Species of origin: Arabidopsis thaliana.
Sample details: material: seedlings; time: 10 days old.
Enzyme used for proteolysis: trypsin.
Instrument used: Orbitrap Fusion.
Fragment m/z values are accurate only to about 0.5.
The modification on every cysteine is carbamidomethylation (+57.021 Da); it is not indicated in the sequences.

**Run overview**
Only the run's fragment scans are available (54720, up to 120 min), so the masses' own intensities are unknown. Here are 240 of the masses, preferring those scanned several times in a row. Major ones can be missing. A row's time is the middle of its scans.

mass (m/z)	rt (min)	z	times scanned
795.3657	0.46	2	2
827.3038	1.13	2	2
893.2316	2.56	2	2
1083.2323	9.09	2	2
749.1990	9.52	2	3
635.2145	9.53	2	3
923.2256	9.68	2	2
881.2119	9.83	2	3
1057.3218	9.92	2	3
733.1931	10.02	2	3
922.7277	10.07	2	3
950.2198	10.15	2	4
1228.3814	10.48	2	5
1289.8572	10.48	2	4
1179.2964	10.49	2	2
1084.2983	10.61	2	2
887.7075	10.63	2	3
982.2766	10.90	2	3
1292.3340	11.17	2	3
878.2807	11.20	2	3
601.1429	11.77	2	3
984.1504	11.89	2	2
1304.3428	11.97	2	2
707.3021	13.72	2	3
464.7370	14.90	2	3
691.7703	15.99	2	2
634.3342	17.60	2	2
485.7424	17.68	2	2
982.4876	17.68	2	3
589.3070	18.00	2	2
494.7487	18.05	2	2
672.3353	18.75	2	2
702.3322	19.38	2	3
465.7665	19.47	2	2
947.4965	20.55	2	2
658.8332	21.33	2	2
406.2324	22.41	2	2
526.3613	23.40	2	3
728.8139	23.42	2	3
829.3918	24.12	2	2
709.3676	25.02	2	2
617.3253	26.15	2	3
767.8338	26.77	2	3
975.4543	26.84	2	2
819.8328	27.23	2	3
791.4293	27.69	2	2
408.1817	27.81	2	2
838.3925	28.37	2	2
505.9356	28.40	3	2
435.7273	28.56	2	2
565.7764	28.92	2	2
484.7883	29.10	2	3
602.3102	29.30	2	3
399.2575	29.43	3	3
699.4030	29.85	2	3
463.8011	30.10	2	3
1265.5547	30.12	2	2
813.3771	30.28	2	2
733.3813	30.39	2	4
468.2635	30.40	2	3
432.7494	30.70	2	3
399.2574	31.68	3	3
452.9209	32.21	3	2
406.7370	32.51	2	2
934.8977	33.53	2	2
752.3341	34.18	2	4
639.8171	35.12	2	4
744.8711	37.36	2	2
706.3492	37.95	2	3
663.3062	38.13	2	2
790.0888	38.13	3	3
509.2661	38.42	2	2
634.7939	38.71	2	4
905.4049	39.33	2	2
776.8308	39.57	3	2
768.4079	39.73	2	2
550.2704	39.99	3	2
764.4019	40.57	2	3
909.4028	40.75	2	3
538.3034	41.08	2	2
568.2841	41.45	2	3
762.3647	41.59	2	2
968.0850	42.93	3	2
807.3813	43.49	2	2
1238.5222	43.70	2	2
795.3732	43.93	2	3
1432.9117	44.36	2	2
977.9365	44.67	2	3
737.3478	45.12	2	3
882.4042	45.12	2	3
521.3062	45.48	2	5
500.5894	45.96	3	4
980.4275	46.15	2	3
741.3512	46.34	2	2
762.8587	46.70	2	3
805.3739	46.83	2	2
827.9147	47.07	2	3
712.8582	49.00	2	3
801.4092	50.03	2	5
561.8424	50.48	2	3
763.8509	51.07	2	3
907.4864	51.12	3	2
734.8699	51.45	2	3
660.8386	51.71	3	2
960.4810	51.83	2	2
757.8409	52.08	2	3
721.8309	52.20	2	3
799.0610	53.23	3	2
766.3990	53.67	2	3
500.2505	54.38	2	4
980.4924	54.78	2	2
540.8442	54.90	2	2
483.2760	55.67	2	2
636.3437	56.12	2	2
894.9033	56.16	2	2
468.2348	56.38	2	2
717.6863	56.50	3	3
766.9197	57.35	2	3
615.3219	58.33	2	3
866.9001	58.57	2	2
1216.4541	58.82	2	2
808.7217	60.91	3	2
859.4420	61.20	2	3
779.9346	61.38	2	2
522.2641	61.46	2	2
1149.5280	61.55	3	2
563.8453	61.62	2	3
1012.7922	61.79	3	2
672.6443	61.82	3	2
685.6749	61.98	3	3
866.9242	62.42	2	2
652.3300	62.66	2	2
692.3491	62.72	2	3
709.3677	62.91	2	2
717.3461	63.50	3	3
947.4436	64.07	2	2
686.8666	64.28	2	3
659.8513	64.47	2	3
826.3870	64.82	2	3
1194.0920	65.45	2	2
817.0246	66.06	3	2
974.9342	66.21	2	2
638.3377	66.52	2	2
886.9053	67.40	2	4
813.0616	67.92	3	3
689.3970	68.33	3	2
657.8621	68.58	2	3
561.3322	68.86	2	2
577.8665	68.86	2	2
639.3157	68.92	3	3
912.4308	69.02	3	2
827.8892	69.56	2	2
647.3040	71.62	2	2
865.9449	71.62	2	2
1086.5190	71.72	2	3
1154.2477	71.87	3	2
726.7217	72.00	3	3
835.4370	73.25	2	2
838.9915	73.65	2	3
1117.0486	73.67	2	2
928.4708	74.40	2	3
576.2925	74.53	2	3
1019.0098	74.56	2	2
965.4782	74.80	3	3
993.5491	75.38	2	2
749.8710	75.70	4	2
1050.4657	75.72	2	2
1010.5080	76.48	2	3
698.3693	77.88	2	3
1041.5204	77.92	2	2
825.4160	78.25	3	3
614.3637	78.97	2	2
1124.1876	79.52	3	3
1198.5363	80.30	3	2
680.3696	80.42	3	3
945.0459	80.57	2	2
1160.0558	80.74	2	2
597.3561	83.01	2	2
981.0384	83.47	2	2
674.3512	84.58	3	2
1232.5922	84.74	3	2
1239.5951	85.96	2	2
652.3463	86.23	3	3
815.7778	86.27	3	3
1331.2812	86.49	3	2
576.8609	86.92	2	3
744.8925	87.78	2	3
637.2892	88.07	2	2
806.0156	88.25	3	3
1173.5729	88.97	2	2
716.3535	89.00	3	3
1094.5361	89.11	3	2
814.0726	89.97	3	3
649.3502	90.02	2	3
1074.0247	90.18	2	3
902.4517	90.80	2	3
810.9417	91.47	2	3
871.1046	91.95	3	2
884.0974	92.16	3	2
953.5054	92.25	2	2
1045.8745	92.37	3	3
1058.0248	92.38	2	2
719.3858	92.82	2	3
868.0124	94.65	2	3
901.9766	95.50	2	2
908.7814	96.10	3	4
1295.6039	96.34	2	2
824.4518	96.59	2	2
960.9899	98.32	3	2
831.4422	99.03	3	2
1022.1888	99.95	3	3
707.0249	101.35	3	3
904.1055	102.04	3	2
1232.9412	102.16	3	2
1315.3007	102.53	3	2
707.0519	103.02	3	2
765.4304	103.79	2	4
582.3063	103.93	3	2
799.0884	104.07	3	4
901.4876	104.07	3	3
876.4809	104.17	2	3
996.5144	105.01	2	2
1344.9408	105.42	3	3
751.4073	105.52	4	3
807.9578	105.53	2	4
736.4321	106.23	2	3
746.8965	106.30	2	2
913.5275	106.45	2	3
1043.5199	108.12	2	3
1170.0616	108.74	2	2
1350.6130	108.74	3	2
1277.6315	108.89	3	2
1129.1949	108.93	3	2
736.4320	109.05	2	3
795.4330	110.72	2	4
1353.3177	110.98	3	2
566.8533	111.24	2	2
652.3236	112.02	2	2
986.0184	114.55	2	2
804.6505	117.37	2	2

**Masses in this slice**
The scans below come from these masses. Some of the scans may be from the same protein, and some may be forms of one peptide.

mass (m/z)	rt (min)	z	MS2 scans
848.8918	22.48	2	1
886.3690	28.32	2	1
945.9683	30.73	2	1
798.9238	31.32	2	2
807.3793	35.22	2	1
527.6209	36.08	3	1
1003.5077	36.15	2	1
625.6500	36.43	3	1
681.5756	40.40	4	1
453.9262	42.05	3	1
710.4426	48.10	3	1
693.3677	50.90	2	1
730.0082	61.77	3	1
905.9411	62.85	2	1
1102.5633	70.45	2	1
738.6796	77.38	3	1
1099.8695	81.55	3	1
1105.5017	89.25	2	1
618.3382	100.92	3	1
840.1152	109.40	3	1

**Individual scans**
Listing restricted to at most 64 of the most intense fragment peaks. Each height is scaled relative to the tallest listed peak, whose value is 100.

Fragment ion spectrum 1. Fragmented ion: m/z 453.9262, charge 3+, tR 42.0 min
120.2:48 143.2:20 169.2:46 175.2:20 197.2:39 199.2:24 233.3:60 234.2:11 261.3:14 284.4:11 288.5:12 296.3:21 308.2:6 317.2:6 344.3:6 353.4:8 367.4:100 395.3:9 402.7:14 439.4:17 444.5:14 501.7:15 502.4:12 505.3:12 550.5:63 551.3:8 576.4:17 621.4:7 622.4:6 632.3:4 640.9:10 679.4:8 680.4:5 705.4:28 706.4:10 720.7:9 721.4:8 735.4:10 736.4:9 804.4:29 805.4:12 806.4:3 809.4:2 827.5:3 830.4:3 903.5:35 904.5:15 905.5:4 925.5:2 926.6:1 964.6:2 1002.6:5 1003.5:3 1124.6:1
Peptide: FLPVVVEASKDR
Assignment confidence: high
Also possible: none in contention
Source protein: Serine/threonine-protein phosphatase 2A 65 kDa regulatory subunit A alpha isoform (PP2AA1, Q38845)
Fragment matches:
120.2,immonium F
175.2,y1
233.3,a2
261.3,b2
344.3,y6-H2O²⁺
353.4,y6²⁺
367.4,y10³⁺
402.7,y7²⁺
439.4,b4-H2O
501.7,y9²⁺
505.3,y4
550.5,y10²⁺
576.4,y5
705.4,y6
706.4,y6 M+1
804.4,y7
805.4,y7 M+1
827.5,a8
903.5,y8
904.5,y8 M+1
1002.6,y9
1003.5,y9 M+1

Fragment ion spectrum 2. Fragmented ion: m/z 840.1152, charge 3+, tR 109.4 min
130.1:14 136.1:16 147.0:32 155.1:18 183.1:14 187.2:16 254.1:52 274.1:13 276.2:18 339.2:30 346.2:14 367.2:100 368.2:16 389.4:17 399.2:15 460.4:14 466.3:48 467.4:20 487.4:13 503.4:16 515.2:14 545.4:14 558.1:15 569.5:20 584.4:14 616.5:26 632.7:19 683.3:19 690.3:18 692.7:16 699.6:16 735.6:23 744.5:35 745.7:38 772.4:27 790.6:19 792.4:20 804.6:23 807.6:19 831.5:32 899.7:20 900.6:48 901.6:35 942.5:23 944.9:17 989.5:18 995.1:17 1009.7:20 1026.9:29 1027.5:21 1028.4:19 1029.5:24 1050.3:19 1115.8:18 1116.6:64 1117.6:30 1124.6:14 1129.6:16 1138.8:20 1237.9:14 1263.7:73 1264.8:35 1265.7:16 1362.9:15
Peptide: (+26)-AGVLVGTGM(ox)GGLTVFSEGVQNLIEK
Assignment confidence: fairly high
Also possible: none in contention
Source protein: 3-oxoacyl-[acyl-carrier-protein] synthase I, chloroplastic (KAS1, P52410)
Fragment matches:
130.1,y1-NH3
147.0,y1
155.1,b2
254.1,b3
276.2,y2
339.2,a4
367.2,b4
368.2,b4 M+1
389.4,y3
466.3,b5
467.4,b5 M+1
616.5,y5
744.5,y6
745.7,b16²⁺
900.6,y8
901.6,y8 M+1
942.5,b11
1026.9,y20²⁺
1029.5,y9
1116.6,y10
1117.6,y10 M+1
1263.7,y11
1264.8,y11 M+1
1362.9,y12

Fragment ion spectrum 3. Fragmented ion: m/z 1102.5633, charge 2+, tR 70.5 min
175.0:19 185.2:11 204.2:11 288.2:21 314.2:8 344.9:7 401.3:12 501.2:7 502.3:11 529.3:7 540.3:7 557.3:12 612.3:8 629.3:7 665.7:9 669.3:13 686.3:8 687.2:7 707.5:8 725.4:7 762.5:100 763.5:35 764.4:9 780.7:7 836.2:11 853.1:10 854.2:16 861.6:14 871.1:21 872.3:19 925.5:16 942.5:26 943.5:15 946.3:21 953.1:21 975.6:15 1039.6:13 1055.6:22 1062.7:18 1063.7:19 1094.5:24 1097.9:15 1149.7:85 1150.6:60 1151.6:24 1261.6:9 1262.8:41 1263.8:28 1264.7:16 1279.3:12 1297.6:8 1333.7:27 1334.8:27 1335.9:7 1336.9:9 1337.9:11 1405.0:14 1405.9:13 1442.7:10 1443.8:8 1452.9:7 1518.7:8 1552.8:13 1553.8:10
Peptide: LAEQDENAAISSNVPYTIIR
Assignment confidence: high
Also possible: none in contention
Source protein: NAD(P)-binding domain-containing protein (C24_LOCUS6187, A0A5S9WTS3)
Fragment matches:
175.0,y1
185.2,b2
288.2,y2
314.2,b3
401.3,y3
502.3,y4
529.3,a5
540.3,b5-NH3
557.3,b5
669.3,b6-NH3
686.3,b6
762.5,y6
763.5,y6 M+1
861.6,y7
925.5,b9-NH3
942.5,b9
943.5,b9 M+1
975.6,y8
1055.6,b10
1062.7,y9
1149.7,y10
1150.6,y10 M+1
1262.8,y11
1263.8,y11 M+1
1333.7,y12
1334.8,y12 M+1
1442.7,b14
1443.8,b14 M+1

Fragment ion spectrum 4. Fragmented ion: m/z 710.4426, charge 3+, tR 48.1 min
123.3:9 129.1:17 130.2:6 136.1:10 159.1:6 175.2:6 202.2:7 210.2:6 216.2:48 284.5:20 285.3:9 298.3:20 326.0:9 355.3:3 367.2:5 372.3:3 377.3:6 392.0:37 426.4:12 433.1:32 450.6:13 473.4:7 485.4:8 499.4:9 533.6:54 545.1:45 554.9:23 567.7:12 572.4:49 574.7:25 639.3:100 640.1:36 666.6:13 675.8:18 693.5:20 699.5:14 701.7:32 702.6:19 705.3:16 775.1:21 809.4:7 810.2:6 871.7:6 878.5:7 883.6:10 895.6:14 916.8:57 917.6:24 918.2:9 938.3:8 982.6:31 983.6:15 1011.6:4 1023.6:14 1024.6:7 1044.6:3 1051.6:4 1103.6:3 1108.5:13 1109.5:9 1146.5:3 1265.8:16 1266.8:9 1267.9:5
Peptide: unidentified

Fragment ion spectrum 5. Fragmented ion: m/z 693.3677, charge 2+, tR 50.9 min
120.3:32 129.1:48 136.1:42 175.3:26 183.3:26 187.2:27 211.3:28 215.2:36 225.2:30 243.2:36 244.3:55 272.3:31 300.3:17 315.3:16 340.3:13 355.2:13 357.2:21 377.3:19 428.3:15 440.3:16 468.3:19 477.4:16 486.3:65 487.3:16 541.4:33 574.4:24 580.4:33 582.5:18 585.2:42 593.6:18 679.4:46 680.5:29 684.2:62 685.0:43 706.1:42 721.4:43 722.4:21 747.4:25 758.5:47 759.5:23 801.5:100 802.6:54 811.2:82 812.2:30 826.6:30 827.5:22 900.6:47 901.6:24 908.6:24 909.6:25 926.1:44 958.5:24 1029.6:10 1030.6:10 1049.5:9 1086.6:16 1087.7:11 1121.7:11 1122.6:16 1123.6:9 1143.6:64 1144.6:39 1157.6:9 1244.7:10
Peptide: (ac)-VTGGEVGAASSLAPK
Assignment confidence: fairly high
Also possible: none in contention
Source protein: Large ribosomal subunit protein uL11z (RPL12A, P50883) (or a close relative)
Fragment matches:
129.1,y1-H2O
215.2,a2
225.2,b2-H2O
243.2,b2
244.3,y2
272.3,a3
300.3,b3
315.3,y3
357.2,b4
428.3,y4
468.3,b5-H2O
486.3,b5
487.3,b5 M+1
585.2,b6
684.2,prec-H2O²⁺
801.5,y9
802.6,y9 M+1
900.6,y10
901.6,y10 M+1
958.5,b11
1029.6,y11
1086.6,y12
1087.7,y12 M+1
1143.6,y13
1144.6,y13 M+1
1244.7,y14

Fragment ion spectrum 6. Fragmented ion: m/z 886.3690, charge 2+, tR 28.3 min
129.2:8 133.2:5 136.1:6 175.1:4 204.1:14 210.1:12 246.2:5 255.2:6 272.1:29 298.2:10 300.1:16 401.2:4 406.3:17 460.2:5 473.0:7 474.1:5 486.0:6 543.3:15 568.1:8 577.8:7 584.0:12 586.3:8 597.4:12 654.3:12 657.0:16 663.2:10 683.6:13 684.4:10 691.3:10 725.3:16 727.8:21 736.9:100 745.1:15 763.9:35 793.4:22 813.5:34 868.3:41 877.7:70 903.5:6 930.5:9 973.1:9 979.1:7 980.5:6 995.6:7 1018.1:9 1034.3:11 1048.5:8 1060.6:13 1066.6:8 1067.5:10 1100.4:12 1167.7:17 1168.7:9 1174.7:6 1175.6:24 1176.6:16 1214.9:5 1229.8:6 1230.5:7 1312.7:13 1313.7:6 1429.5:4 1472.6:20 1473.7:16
Peptide: WICHDWSDEHCVK
Assignment confidence: high
Also possible: none in contention
Source protein: Flavone 3'-O-methyltransferase 1 (OMT1, Q9FK25)
Fragment matches:
129.2,y1-H2O
246.2,y2
272.1,a2
300.1,b2
406.3,y3
460.2,b3
543.3,y4
597.4,b4
654.3,y5-H2O
657.0,y10²⁺
684.4,a5
727.8,y11-H2O²⁺
736.9,y11²⁺
763.9,b11²⁺
793.4,y12²⁺
813.5,b12²⁺
877.7,prec-H2O²⁺
1060.6,y8
1100.4,b8
1175.6,y9
1176.6,y9 M+1
1312.7,y10
1313.7,y10 M+1
1472.6,y11
1473.7,y11 M+1

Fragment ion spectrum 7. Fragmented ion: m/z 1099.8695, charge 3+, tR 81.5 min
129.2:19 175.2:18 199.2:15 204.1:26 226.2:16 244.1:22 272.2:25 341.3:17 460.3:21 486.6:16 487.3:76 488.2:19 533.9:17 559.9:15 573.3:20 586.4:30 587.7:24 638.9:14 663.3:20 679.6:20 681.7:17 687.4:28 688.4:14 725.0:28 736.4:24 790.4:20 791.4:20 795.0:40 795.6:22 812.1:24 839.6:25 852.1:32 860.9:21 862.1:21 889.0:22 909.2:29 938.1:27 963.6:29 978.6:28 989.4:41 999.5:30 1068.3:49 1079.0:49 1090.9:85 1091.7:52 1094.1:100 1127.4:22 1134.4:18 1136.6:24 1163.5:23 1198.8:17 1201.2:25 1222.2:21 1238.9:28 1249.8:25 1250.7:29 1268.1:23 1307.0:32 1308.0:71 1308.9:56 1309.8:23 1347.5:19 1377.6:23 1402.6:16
Peptide: AINTGW(ox)LHPSINQFNPEQAVDFDTVPNEK
Assignment confidence: very low
Also possible: AINTGWLH(ox)PSINQFNPEQAVDFDTVPNEK - very low
Same sequence; the site is what is uncertain.
Source protein: 3-oxoacyl-[acyl-carrier-protein] synthase I, chloroplastic (KAS1, P52410), if the peptide is right
Fragment matches, assuming the first:
129.2,y1-H2O
487.3,y4
488.2,y4 M+1
586.4,y5
687.4,y6
688.4,y6 M+1
725.0,b13²⁺
795.0,y14²⁺
852.1,y15²⁺
989.4,y17²⁺
1068.3,b19²⁺
1094.1,prec-H2O³⁺
1163.5,y10

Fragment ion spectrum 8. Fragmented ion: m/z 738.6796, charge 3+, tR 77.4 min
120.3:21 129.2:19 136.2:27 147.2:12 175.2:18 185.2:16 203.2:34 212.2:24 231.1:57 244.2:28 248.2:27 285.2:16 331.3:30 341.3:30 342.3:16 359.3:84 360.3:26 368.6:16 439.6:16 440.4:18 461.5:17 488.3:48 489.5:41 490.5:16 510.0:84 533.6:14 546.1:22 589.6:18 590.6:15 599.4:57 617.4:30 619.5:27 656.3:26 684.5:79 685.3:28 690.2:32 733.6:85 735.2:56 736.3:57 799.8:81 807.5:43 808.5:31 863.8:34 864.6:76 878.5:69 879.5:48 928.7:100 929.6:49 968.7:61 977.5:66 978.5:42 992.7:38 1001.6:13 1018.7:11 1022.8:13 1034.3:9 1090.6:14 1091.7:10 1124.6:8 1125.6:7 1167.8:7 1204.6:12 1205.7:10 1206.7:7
Peptide: (+26)-FGQEEETYNIVAAHGYFGR
Assignment confidence: fairly high
Also possible: none in contention
Source protein: Photosystem II protein D1 (psbA, P83755)
Fragment matches:
120.3,immonium F
136.2,immonium Y
175.2,y1
203.2,a2
231.1,b2
331.3,a3
359.3,b3
360.3,b3 M+1
368.6,y6²⁺
488.3,b4
533.6,y14³⁺
546.1,y10²⁺
599.4,y5
617.4,b5
619.5,b10²⁺ or y16³⁺
684.5,y12²⁺
735.2,y13²⁺
736.3,y6
799.8,y14²⁺
807.5,y7
863.8,y15²⁺
878.5,y8
879.5,y8 M+1
928.7,y16²⁺
977.5,y9
978.5,y9 M+1
992.7,y17²⁺
1090.6,y10
1091.7,y10 M+1
1124.6,b9
1204.6,y11
1205.7,y11 M+1

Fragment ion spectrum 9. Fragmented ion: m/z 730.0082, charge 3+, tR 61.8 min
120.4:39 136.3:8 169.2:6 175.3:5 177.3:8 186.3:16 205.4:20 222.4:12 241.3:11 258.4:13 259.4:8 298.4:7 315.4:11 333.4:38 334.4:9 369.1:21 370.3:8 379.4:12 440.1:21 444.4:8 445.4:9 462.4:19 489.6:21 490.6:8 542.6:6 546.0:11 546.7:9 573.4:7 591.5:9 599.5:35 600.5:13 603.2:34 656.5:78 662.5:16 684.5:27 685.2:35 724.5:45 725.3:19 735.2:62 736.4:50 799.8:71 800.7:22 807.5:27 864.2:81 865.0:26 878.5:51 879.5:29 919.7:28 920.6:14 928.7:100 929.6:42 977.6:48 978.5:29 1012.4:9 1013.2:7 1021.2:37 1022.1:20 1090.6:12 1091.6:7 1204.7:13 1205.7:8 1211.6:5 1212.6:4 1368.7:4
Relative to scan 8, this peptide measures about 26.01 Da lighter. The peaks in common include scan 8's y10, y10²⁺, y11, y12²⁺, y13²⁺, y14²⁺, y15²⁺ and y16²⁺. Shifted by that mass: that scan's b2 to 205.4, b3 to 333.4, b4 to 462.4, b5 to 591.5.
Peptide: FGQEEETYNIVAAHGYFGR
Assignment confidence: high
Also possible: none in contention
Source protein: Photosystem II protein D1 (psbA, P83755)
Fragment matches:
120.4,immonium F
136.3,immonium Y
175.3,y1
177.3,a2
205.4,b2
315.4,b3-H2O
333.4,b3
379.4,y3
440.1,y8²⁺
444.4,b4-H2O
445.4,b4-NH3
462.4,b4
489.6,y9²⁺
542.6,y4
546.0,y10²⁺
573.4,b5-H2O
591.5,b5
599.5,y5
600.5,y5 M+1
603.2,y11²⁺
684.5,y12²⁺
724.5,prec-H2O³⁺
735.2,y13²⁺
799.8,y14²⁺
807.5,y7
864.2,y15²⁺
878.5,y8
879.5,y8 M+1
919.7,y16-H2O²⁺
928.7,y16²⁺
977.6,y9
978.5,y9 M+1
1021.2,y18²⁺
1090.6,y10
1091.6,y10 M+1
1204.7,y11
1205.7,y11 M+1
1211.6,b10
1212.6,b10 M+1

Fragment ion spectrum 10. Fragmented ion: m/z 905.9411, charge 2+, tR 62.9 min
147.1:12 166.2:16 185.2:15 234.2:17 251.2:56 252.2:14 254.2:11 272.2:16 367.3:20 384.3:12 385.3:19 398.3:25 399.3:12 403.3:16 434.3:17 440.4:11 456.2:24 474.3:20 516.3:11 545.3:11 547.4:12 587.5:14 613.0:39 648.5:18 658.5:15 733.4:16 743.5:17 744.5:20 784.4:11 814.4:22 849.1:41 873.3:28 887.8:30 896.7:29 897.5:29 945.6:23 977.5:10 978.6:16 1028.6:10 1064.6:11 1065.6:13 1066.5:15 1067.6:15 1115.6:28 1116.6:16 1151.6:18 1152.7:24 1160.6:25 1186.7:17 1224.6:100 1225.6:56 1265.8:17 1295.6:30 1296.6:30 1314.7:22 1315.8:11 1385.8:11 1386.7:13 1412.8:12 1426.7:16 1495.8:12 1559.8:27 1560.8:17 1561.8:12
Peptide: AISLMAPVM(ox)GSEITCSK
Assignment confidence: high
Also possible: none in contention
Source protein: Serine/threonine-protein phosphatase 2A 65 kDa regulatory subunit A alpha isoform (PP2AA1, Q38845)
Fragment matches:
147.1,y1
185.2,b2
234.2,y2
254.2,b3-H2O
272.2,b3
367.3,b4-H2O
385.3,b4
516.3,b5
587.5,b6
613.0,y11²⁺
648.5,y12²⁺
1028.6,y9
1224.6,y11
1225.6,y11 M+1
1295.6,y12
1296.6,y12 M+1
1426.7,y13
1559.8,b15-H2O
1560.8,b15-H2O M+1

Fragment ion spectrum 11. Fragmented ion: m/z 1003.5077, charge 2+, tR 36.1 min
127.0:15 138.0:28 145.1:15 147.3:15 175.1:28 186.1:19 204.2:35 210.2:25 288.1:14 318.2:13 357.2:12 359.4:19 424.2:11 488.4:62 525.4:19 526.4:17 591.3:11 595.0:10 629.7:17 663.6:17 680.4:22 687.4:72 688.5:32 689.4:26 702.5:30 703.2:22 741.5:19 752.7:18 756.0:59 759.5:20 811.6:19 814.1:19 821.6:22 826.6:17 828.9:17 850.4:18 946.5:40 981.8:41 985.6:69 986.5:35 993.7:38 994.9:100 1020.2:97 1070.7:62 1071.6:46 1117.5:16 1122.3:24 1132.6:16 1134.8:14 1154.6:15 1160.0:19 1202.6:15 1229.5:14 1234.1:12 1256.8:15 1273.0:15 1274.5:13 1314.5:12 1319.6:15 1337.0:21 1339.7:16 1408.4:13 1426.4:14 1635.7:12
Peptide: APSSKTDAASAFLASLEDPK
Assignment confidence: low
Also possible: none in contention
Source protein: Transducin/WD40 repeat-like superfamily protein (TWD40-2, F4KIH8), if the peptide is right
Fragment matches:
147.3,y1
359.4,y3
488.4,y4
687.4,b7
741.5,b8-NH3 or y7-H2O
759.5,y7
811.6,b9-H2O
994.9,prec-H2O²⁺
1117.5,b12-NH3
1134.8,b12
1319.6,y13

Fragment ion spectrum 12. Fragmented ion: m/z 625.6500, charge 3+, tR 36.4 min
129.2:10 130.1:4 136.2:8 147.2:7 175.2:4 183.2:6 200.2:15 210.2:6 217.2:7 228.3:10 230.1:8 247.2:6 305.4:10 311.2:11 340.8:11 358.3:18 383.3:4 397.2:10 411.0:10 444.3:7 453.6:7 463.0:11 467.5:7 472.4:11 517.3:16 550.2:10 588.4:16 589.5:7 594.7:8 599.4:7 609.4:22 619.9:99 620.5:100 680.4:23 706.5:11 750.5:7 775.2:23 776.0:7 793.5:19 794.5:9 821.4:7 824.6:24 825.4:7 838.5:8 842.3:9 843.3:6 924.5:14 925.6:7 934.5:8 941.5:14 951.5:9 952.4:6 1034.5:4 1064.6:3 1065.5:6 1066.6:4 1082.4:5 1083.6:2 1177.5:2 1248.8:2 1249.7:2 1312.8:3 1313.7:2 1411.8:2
Peptide: QVVHVDCIMLAHNPGGK
Assignment confidence: high
Also possible: none in contention
Source protein: Flavone 3'-O-methyltransferase 1 (OMT1, Q9FK25)
Fragment matches:
129.2,y1-H2O
147.2,y1
200.2,a2
210.2,b2-H2O
228.3,b2
305.4,y6²⁺
340.8,y7²⁺
358.3,y4
397.2,y8²⁺
463.0,y9²⁺
467.5,b8-H2O²⁺
472.4,y5
517.3,y14³⁺
550.2,y15³⁺
599.4,y11²⁺
609.4,y6
619.9,prec-H2O³⁺
680.4,y7
706.5,y13²⁺
750.5,b13-H2O²⁺
775.2,y14²⁺
793.5,y8
794.5,y8 M+1
821.4,b7-NH3
824.6,y15²⁺
838.5,b7
924.5,y9
925.6,y9 M+1
951.5,b8
952.4,b8 M+1
1064.6,b9-H2O
1065.5,b9-NH3
1066.6,b9-NH3 M+1
1082.4,b9
1083.6,b9 M+1
1248.8,b11-H2O
1249.7,b11-NH3
1312.8,y12
1313.7,y12 M+1
1411.8,y13

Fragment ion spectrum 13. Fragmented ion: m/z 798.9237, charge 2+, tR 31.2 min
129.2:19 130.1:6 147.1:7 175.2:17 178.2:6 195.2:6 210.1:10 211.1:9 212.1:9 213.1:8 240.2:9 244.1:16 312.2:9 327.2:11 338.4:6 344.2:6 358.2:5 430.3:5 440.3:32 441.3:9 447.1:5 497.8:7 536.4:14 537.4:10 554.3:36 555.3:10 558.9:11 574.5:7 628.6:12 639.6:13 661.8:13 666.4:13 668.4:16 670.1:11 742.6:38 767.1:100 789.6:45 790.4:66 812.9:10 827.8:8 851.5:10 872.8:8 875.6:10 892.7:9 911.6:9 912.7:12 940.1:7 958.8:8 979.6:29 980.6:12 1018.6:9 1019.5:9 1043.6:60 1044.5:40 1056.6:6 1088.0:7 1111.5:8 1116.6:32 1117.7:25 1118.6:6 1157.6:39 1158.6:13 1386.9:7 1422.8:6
Peptide: LPTKNPEAPVM(ox)LDR
Assignment confidence: high
Also possible: none in contention
Source protein: Flavone 3'-O-methyltransferase 1 (OMT1, Q9FK25)
Fragment matches:
175.2,y1
211.1,b2
312.2,b3
440.3,b4
441.3,b4 M+1
536.4,b5-H2O
554.3,b5
555.3,b5 M+1
742.6,y13²⁺
789.6,prec-H2O²⁺
851.5,b8
1043.6,y9
1044.5,y9 M+1
1157.6,y10
1158.6,y10 M+1
1386.9,y12
1422.8,b13

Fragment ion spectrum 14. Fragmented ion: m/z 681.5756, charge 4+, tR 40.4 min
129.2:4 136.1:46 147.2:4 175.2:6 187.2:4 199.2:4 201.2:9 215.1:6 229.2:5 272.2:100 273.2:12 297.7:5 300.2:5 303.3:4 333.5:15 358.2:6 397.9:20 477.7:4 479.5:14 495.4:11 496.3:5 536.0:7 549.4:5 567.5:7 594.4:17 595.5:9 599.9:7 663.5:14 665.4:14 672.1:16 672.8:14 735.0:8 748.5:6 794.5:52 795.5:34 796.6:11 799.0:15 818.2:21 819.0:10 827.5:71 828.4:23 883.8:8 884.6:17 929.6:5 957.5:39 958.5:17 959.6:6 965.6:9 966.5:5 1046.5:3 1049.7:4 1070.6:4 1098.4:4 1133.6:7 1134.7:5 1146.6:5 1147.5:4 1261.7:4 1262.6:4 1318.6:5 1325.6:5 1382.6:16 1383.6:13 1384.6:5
Peptide: RGAPIVAEYLGGAVNCDAHHM(ox)TDPR
Assignment confidence: fairly high
Also possible: none in contention
Source protein: 3-oxoacyl-[acyl-carrier-protein] synthase I, chloroplastic (KAS1, P52410)
Fragment matches:
129.2,a1
136.1,immonium Y
175.2,y1
272.2,y2
297.7,b6²⁺
333.5,b7²⁺
397.9,b8²⁺
479.5,b9²⁺
495.4,b5
536.0,b10²⁺
594.4,b6
595.5,b6 M+1
665.4,b7
794.5,b8
795.5,b8 M+1
799.0,y14²⁺
818.2,b23³⁺ or y15-H2O²⁺
827.5,y15²⁺
883.8,y16²⁺
929.6,a9
957.5,b9
958.5,b9 M+1
965.6,y17²⁺
1070.6,b10

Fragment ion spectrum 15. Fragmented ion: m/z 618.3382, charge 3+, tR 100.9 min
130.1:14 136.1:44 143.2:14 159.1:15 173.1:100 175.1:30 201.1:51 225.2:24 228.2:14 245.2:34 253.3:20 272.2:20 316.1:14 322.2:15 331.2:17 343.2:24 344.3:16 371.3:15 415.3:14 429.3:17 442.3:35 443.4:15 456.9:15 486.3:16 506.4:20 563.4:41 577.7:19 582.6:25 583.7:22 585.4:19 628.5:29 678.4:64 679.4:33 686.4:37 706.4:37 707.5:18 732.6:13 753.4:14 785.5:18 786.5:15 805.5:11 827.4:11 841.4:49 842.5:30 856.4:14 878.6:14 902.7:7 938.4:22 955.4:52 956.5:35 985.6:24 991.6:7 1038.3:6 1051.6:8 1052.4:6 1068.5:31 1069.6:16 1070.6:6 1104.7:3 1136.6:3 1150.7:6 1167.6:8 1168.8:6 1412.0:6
Peptide: TVAVAPFVLNYN(deam)GALFR
Assignment confidence: high
Also possible: none in contention
Source protein: Protein LPA3 (LPA3, Q8H0W0)
Fragment matches:
136.1,immonium Y
173.1,a2
175.1,y1
201.1,b2
272.2,b3
322.2,y2
371.3,b4
442.3,b5
506.4,y4
563.4,y5
678.4,y6
679.4,y6 M+1
686.4,b7
706.4,y12²⁺
785.5,b8
827.4,y15²⁺
841.4,y7
842.5,y7 M+1
938.4,y8-NH3
955.4,y8
956.5,y8 M+1
1051.6,y9-NH3
1052.4,y9-NH3 M+1
1068.5,y9
1069.6,y9 M+1
1150.7,y10-NH3
1167.6,y10
1168.8,y10 M+1

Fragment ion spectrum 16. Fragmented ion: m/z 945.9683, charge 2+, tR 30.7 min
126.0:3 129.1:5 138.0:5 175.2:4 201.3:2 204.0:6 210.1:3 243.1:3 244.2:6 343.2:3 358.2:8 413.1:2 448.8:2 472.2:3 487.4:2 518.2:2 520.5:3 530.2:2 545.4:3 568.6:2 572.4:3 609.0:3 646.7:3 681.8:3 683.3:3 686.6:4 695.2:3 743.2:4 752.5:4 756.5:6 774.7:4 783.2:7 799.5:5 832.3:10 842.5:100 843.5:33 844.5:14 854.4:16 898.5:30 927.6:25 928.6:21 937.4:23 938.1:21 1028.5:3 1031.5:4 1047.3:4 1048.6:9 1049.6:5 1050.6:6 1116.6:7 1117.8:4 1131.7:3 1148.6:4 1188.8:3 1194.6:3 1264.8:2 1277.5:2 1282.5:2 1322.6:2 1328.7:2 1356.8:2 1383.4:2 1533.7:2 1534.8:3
Against scan 12, this peptide measures about 15.99 Da heavier. The peaks in common include scan 12's y4 and y5. Moved by the same mass, divided by the ion's charge: scan 12's y12 to 1328.7, y15²⁺ to 832.3.
Peptide: QVVHVDCIM(ox)LAHNPGGK
Assignment confidence: fairly high
Also possible: none in contention
Source protein: Flavone 3'-O-methyltransferase 1 (OMT1, Q9FK25)
Fragment matches:
129.1,y1-H2O
204.0,y2
210.1,b2-H2O
243.1,y3-H2O
244.2,y3-NH3
358.2,y4
472.2,y5
545.4,b5-H2O
832.3,y15²⁺
1194.6,b10-NH3
1282.5,b11
1328.7,y12
1533.7,b13

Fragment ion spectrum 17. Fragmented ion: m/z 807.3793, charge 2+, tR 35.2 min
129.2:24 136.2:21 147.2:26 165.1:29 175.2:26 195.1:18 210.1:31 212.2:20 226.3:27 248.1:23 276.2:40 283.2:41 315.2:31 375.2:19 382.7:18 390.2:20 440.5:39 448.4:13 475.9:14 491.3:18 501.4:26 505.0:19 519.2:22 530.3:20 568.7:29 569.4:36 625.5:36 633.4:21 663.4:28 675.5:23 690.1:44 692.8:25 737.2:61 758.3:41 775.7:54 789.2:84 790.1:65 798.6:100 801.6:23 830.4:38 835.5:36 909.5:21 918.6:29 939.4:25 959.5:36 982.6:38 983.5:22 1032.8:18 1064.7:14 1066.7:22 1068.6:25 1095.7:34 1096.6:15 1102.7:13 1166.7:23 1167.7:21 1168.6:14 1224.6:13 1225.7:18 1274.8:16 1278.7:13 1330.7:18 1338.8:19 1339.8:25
Peptide: M(ox)QNELM(ox)TATNSLTK
Assignment confidence: high
Also possible: none in contention
Source protein: Dimethylallyl, adenosine tRNA methylthiotransferase (At1g62780, Q8VY70)
Fragment matches:
129.2,y1-H2O
147.2,y1
248.1,a2 or y2
276.2,b2
390.2,b3
448.4,y4
491.3,a4
519.2,b4
663.4,y6
798.6,prec-H2O²⁺
835.5,y8
982.6,y9
983.5,y9 M+1
1095.7,y10
1096.6,y10 M+1
1224.6,y11
1338.8,y12

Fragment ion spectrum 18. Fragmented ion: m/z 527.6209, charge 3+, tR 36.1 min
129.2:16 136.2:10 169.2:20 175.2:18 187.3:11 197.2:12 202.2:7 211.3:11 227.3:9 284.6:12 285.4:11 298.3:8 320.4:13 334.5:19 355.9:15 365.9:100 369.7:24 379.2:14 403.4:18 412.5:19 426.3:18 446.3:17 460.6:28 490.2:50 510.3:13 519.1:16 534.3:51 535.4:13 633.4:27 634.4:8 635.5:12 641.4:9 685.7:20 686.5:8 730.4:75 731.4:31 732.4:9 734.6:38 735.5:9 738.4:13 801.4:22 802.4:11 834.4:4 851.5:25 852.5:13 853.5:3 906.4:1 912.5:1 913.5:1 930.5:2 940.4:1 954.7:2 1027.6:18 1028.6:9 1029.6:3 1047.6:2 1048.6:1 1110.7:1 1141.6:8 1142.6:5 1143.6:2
Against scan 13, the neutral mass is about 15.99 Da lighter. Shared peaks include scan 13's b2, b8 and y1. Moved by the same mass, divided by the ion's charge: scan 13's y9 to 1027.6, y10 to 1141.6, y13²⁺ to 734.6.
Peptide: LPTKNPEAPVMLDR
Assignment confidence: high
Also possible: none in contention
Source protein: Flavone 3'-O-methyltransferase 1 (OMT1, Q9FK25)
Fragment matches:
175.2,y1
202.2,y3²⁺
211.3,b2
365.9,y6²⁺
403.4,y3
426.3,b8²⁺
490.2,y13³⁺
534.3,y4
535.4,y4 M+1
633.4,y5
635.5,y11²⁺
730.4,y6
731.4,y6 M+1
734.6,y13²⁺
801.4,y7
802.4,y7 M+1
834.4,b8-NH3
851.5,b8
852.5,b8 M+1
930.5,y8
1027.6,y9
1028.6,y9 M+1
1047.6,b10
1048.6,b10 M+1
1141.6,y10
1142.6,y10 M+1

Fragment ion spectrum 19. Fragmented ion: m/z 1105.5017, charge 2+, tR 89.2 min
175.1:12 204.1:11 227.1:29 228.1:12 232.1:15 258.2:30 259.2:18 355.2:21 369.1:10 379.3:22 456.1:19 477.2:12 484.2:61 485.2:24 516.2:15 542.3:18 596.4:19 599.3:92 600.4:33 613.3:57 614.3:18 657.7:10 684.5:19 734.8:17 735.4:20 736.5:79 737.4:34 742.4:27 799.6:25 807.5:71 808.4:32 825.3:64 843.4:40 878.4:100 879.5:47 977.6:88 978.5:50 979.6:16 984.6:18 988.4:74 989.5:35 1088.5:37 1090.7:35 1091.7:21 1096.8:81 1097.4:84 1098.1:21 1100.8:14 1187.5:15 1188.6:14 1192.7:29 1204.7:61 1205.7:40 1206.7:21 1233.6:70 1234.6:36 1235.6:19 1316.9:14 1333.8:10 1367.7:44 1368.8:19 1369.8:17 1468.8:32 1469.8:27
Peptide: not identified

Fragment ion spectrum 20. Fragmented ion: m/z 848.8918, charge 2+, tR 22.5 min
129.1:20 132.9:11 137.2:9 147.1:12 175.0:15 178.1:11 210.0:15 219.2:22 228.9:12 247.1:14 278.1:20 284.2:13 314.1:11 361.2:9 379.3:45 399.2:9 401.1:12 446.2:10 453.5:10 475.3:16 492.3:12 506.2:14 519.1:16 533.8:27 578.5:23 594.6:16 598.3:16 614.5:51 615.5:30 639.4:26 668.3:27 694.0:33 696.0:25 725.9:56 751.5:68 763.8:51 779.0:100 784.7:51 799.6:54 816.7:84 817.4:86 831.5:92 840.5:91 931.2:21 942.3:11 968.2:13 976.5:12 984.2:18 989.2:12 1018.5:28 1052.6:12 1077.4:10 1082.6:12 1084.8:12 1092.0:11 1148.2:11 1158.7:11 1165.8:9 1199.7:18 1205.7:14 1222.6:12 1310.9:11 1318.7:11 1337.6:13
Peptide: VFNNGM(ox)SNHSTITMK
Assignment confidence: high
Also possible: none in contention
Source protein: Flavone 3'-O-methyltransferase 1 (OMT1, Q9FK25)
Fragment matches:
129.1,y1-H2O
147.1,y1
219.2,a2
247.1,b2
278.1,y2
361.2,b3
379.3,y3
475.3,b4
492.3,y4
725.9,y13²⁺
799.6,y14²⁺
817.4,y7
1018.5,y9
1222.6,y11

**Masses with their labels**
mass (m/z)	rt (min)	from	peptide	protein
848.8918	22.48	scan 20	VFNNGM(ox)SNHSTITMK	OMT1
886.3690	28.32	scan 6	WICHDWSDEHCVK	OMT1
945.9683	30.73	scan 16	QVVHVDCIM(ox)LAHNPGGK	OMT1
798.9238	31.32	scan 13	LPTKNPEAPVM(ox)LDR	OMT1
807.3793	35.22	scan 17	M(ox)QNELM(ox)TATNSLTK	Dimethylallyl, adenosine tRNA methylthiotransferase (Q8VY70)
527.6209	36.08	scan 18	LPTKNPEAPVMLDR	OMT1
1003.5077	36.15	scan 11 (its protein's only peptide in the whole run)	APSSKTDAASAFLASLEDPK (uncertain)	TWD40-2, if the peptide is right (rests on one peptide)
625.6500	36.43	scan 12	QVVHVDCIMLAHNPGGK	OMT1
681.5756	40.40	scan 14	RGAPIVAEYLGGAVNCDAHHM(ox)TDPR	KAS1
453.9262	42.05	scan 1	FLPVVVEASKDR	PP2AA1
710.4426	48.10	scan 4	unassigned	-
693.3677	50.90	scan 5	(ac)-VTGGEVGAASSLAPK	RPL12A (or a close relative)
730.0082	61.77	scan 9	FGQEEETYNIVAAHGYFGR	psbA
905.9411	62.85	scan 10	AISLMAPVM(ox)GSEITCSK	PP2AA1
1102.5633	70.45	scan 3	LAEQDENAAISSNVPYTIIR	NAD(P)-binding domain-containing protein (A0A5S9WTS3)
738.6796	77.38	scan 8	(+26)-FGQEEETYNIVAAHGYFGR	psbA
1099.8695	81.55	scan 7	AINTGW(ox)LHPSINQFNPEQAVDFDTVPNEK (only a guess)	KAS1, if the peptide is right
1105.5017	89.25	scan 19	unassigned	-
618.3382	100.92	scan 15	TVAVAPFVLNYN(deam)GALFR	LPA3
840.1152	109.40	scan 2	(+26)-AGVLVGTGM(ox)GGLTVFSEGVQNLIEK	KAS1

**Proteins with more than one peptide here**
- Scans 1 and 10: 2 peptides of Serine/threonine-protein phosphatase 2A 65 kDa regulatory subunit A alpha isoform (PP2AA1, Q38845). These scans cover residues 498-526 of its 588 residues.
- Scans 2 and 14: 2 peptides of 3-oxoacyl-[acyl-carrier-protein] synthase I, chloroplastic (KAS1, P52410). These scans cover residues 161-185 and 310-334 of its 473 residues. Scan 7 may belong here too.
- Scans 6, 12, 13, 16, 18 and 20: 4 peptides of Flavone 3'-O-methyltransferase 1 (OMT1, Q9FK25). These scans cover residues 64-77, 173-187, 264-276 and 310-326 of its 363 residues.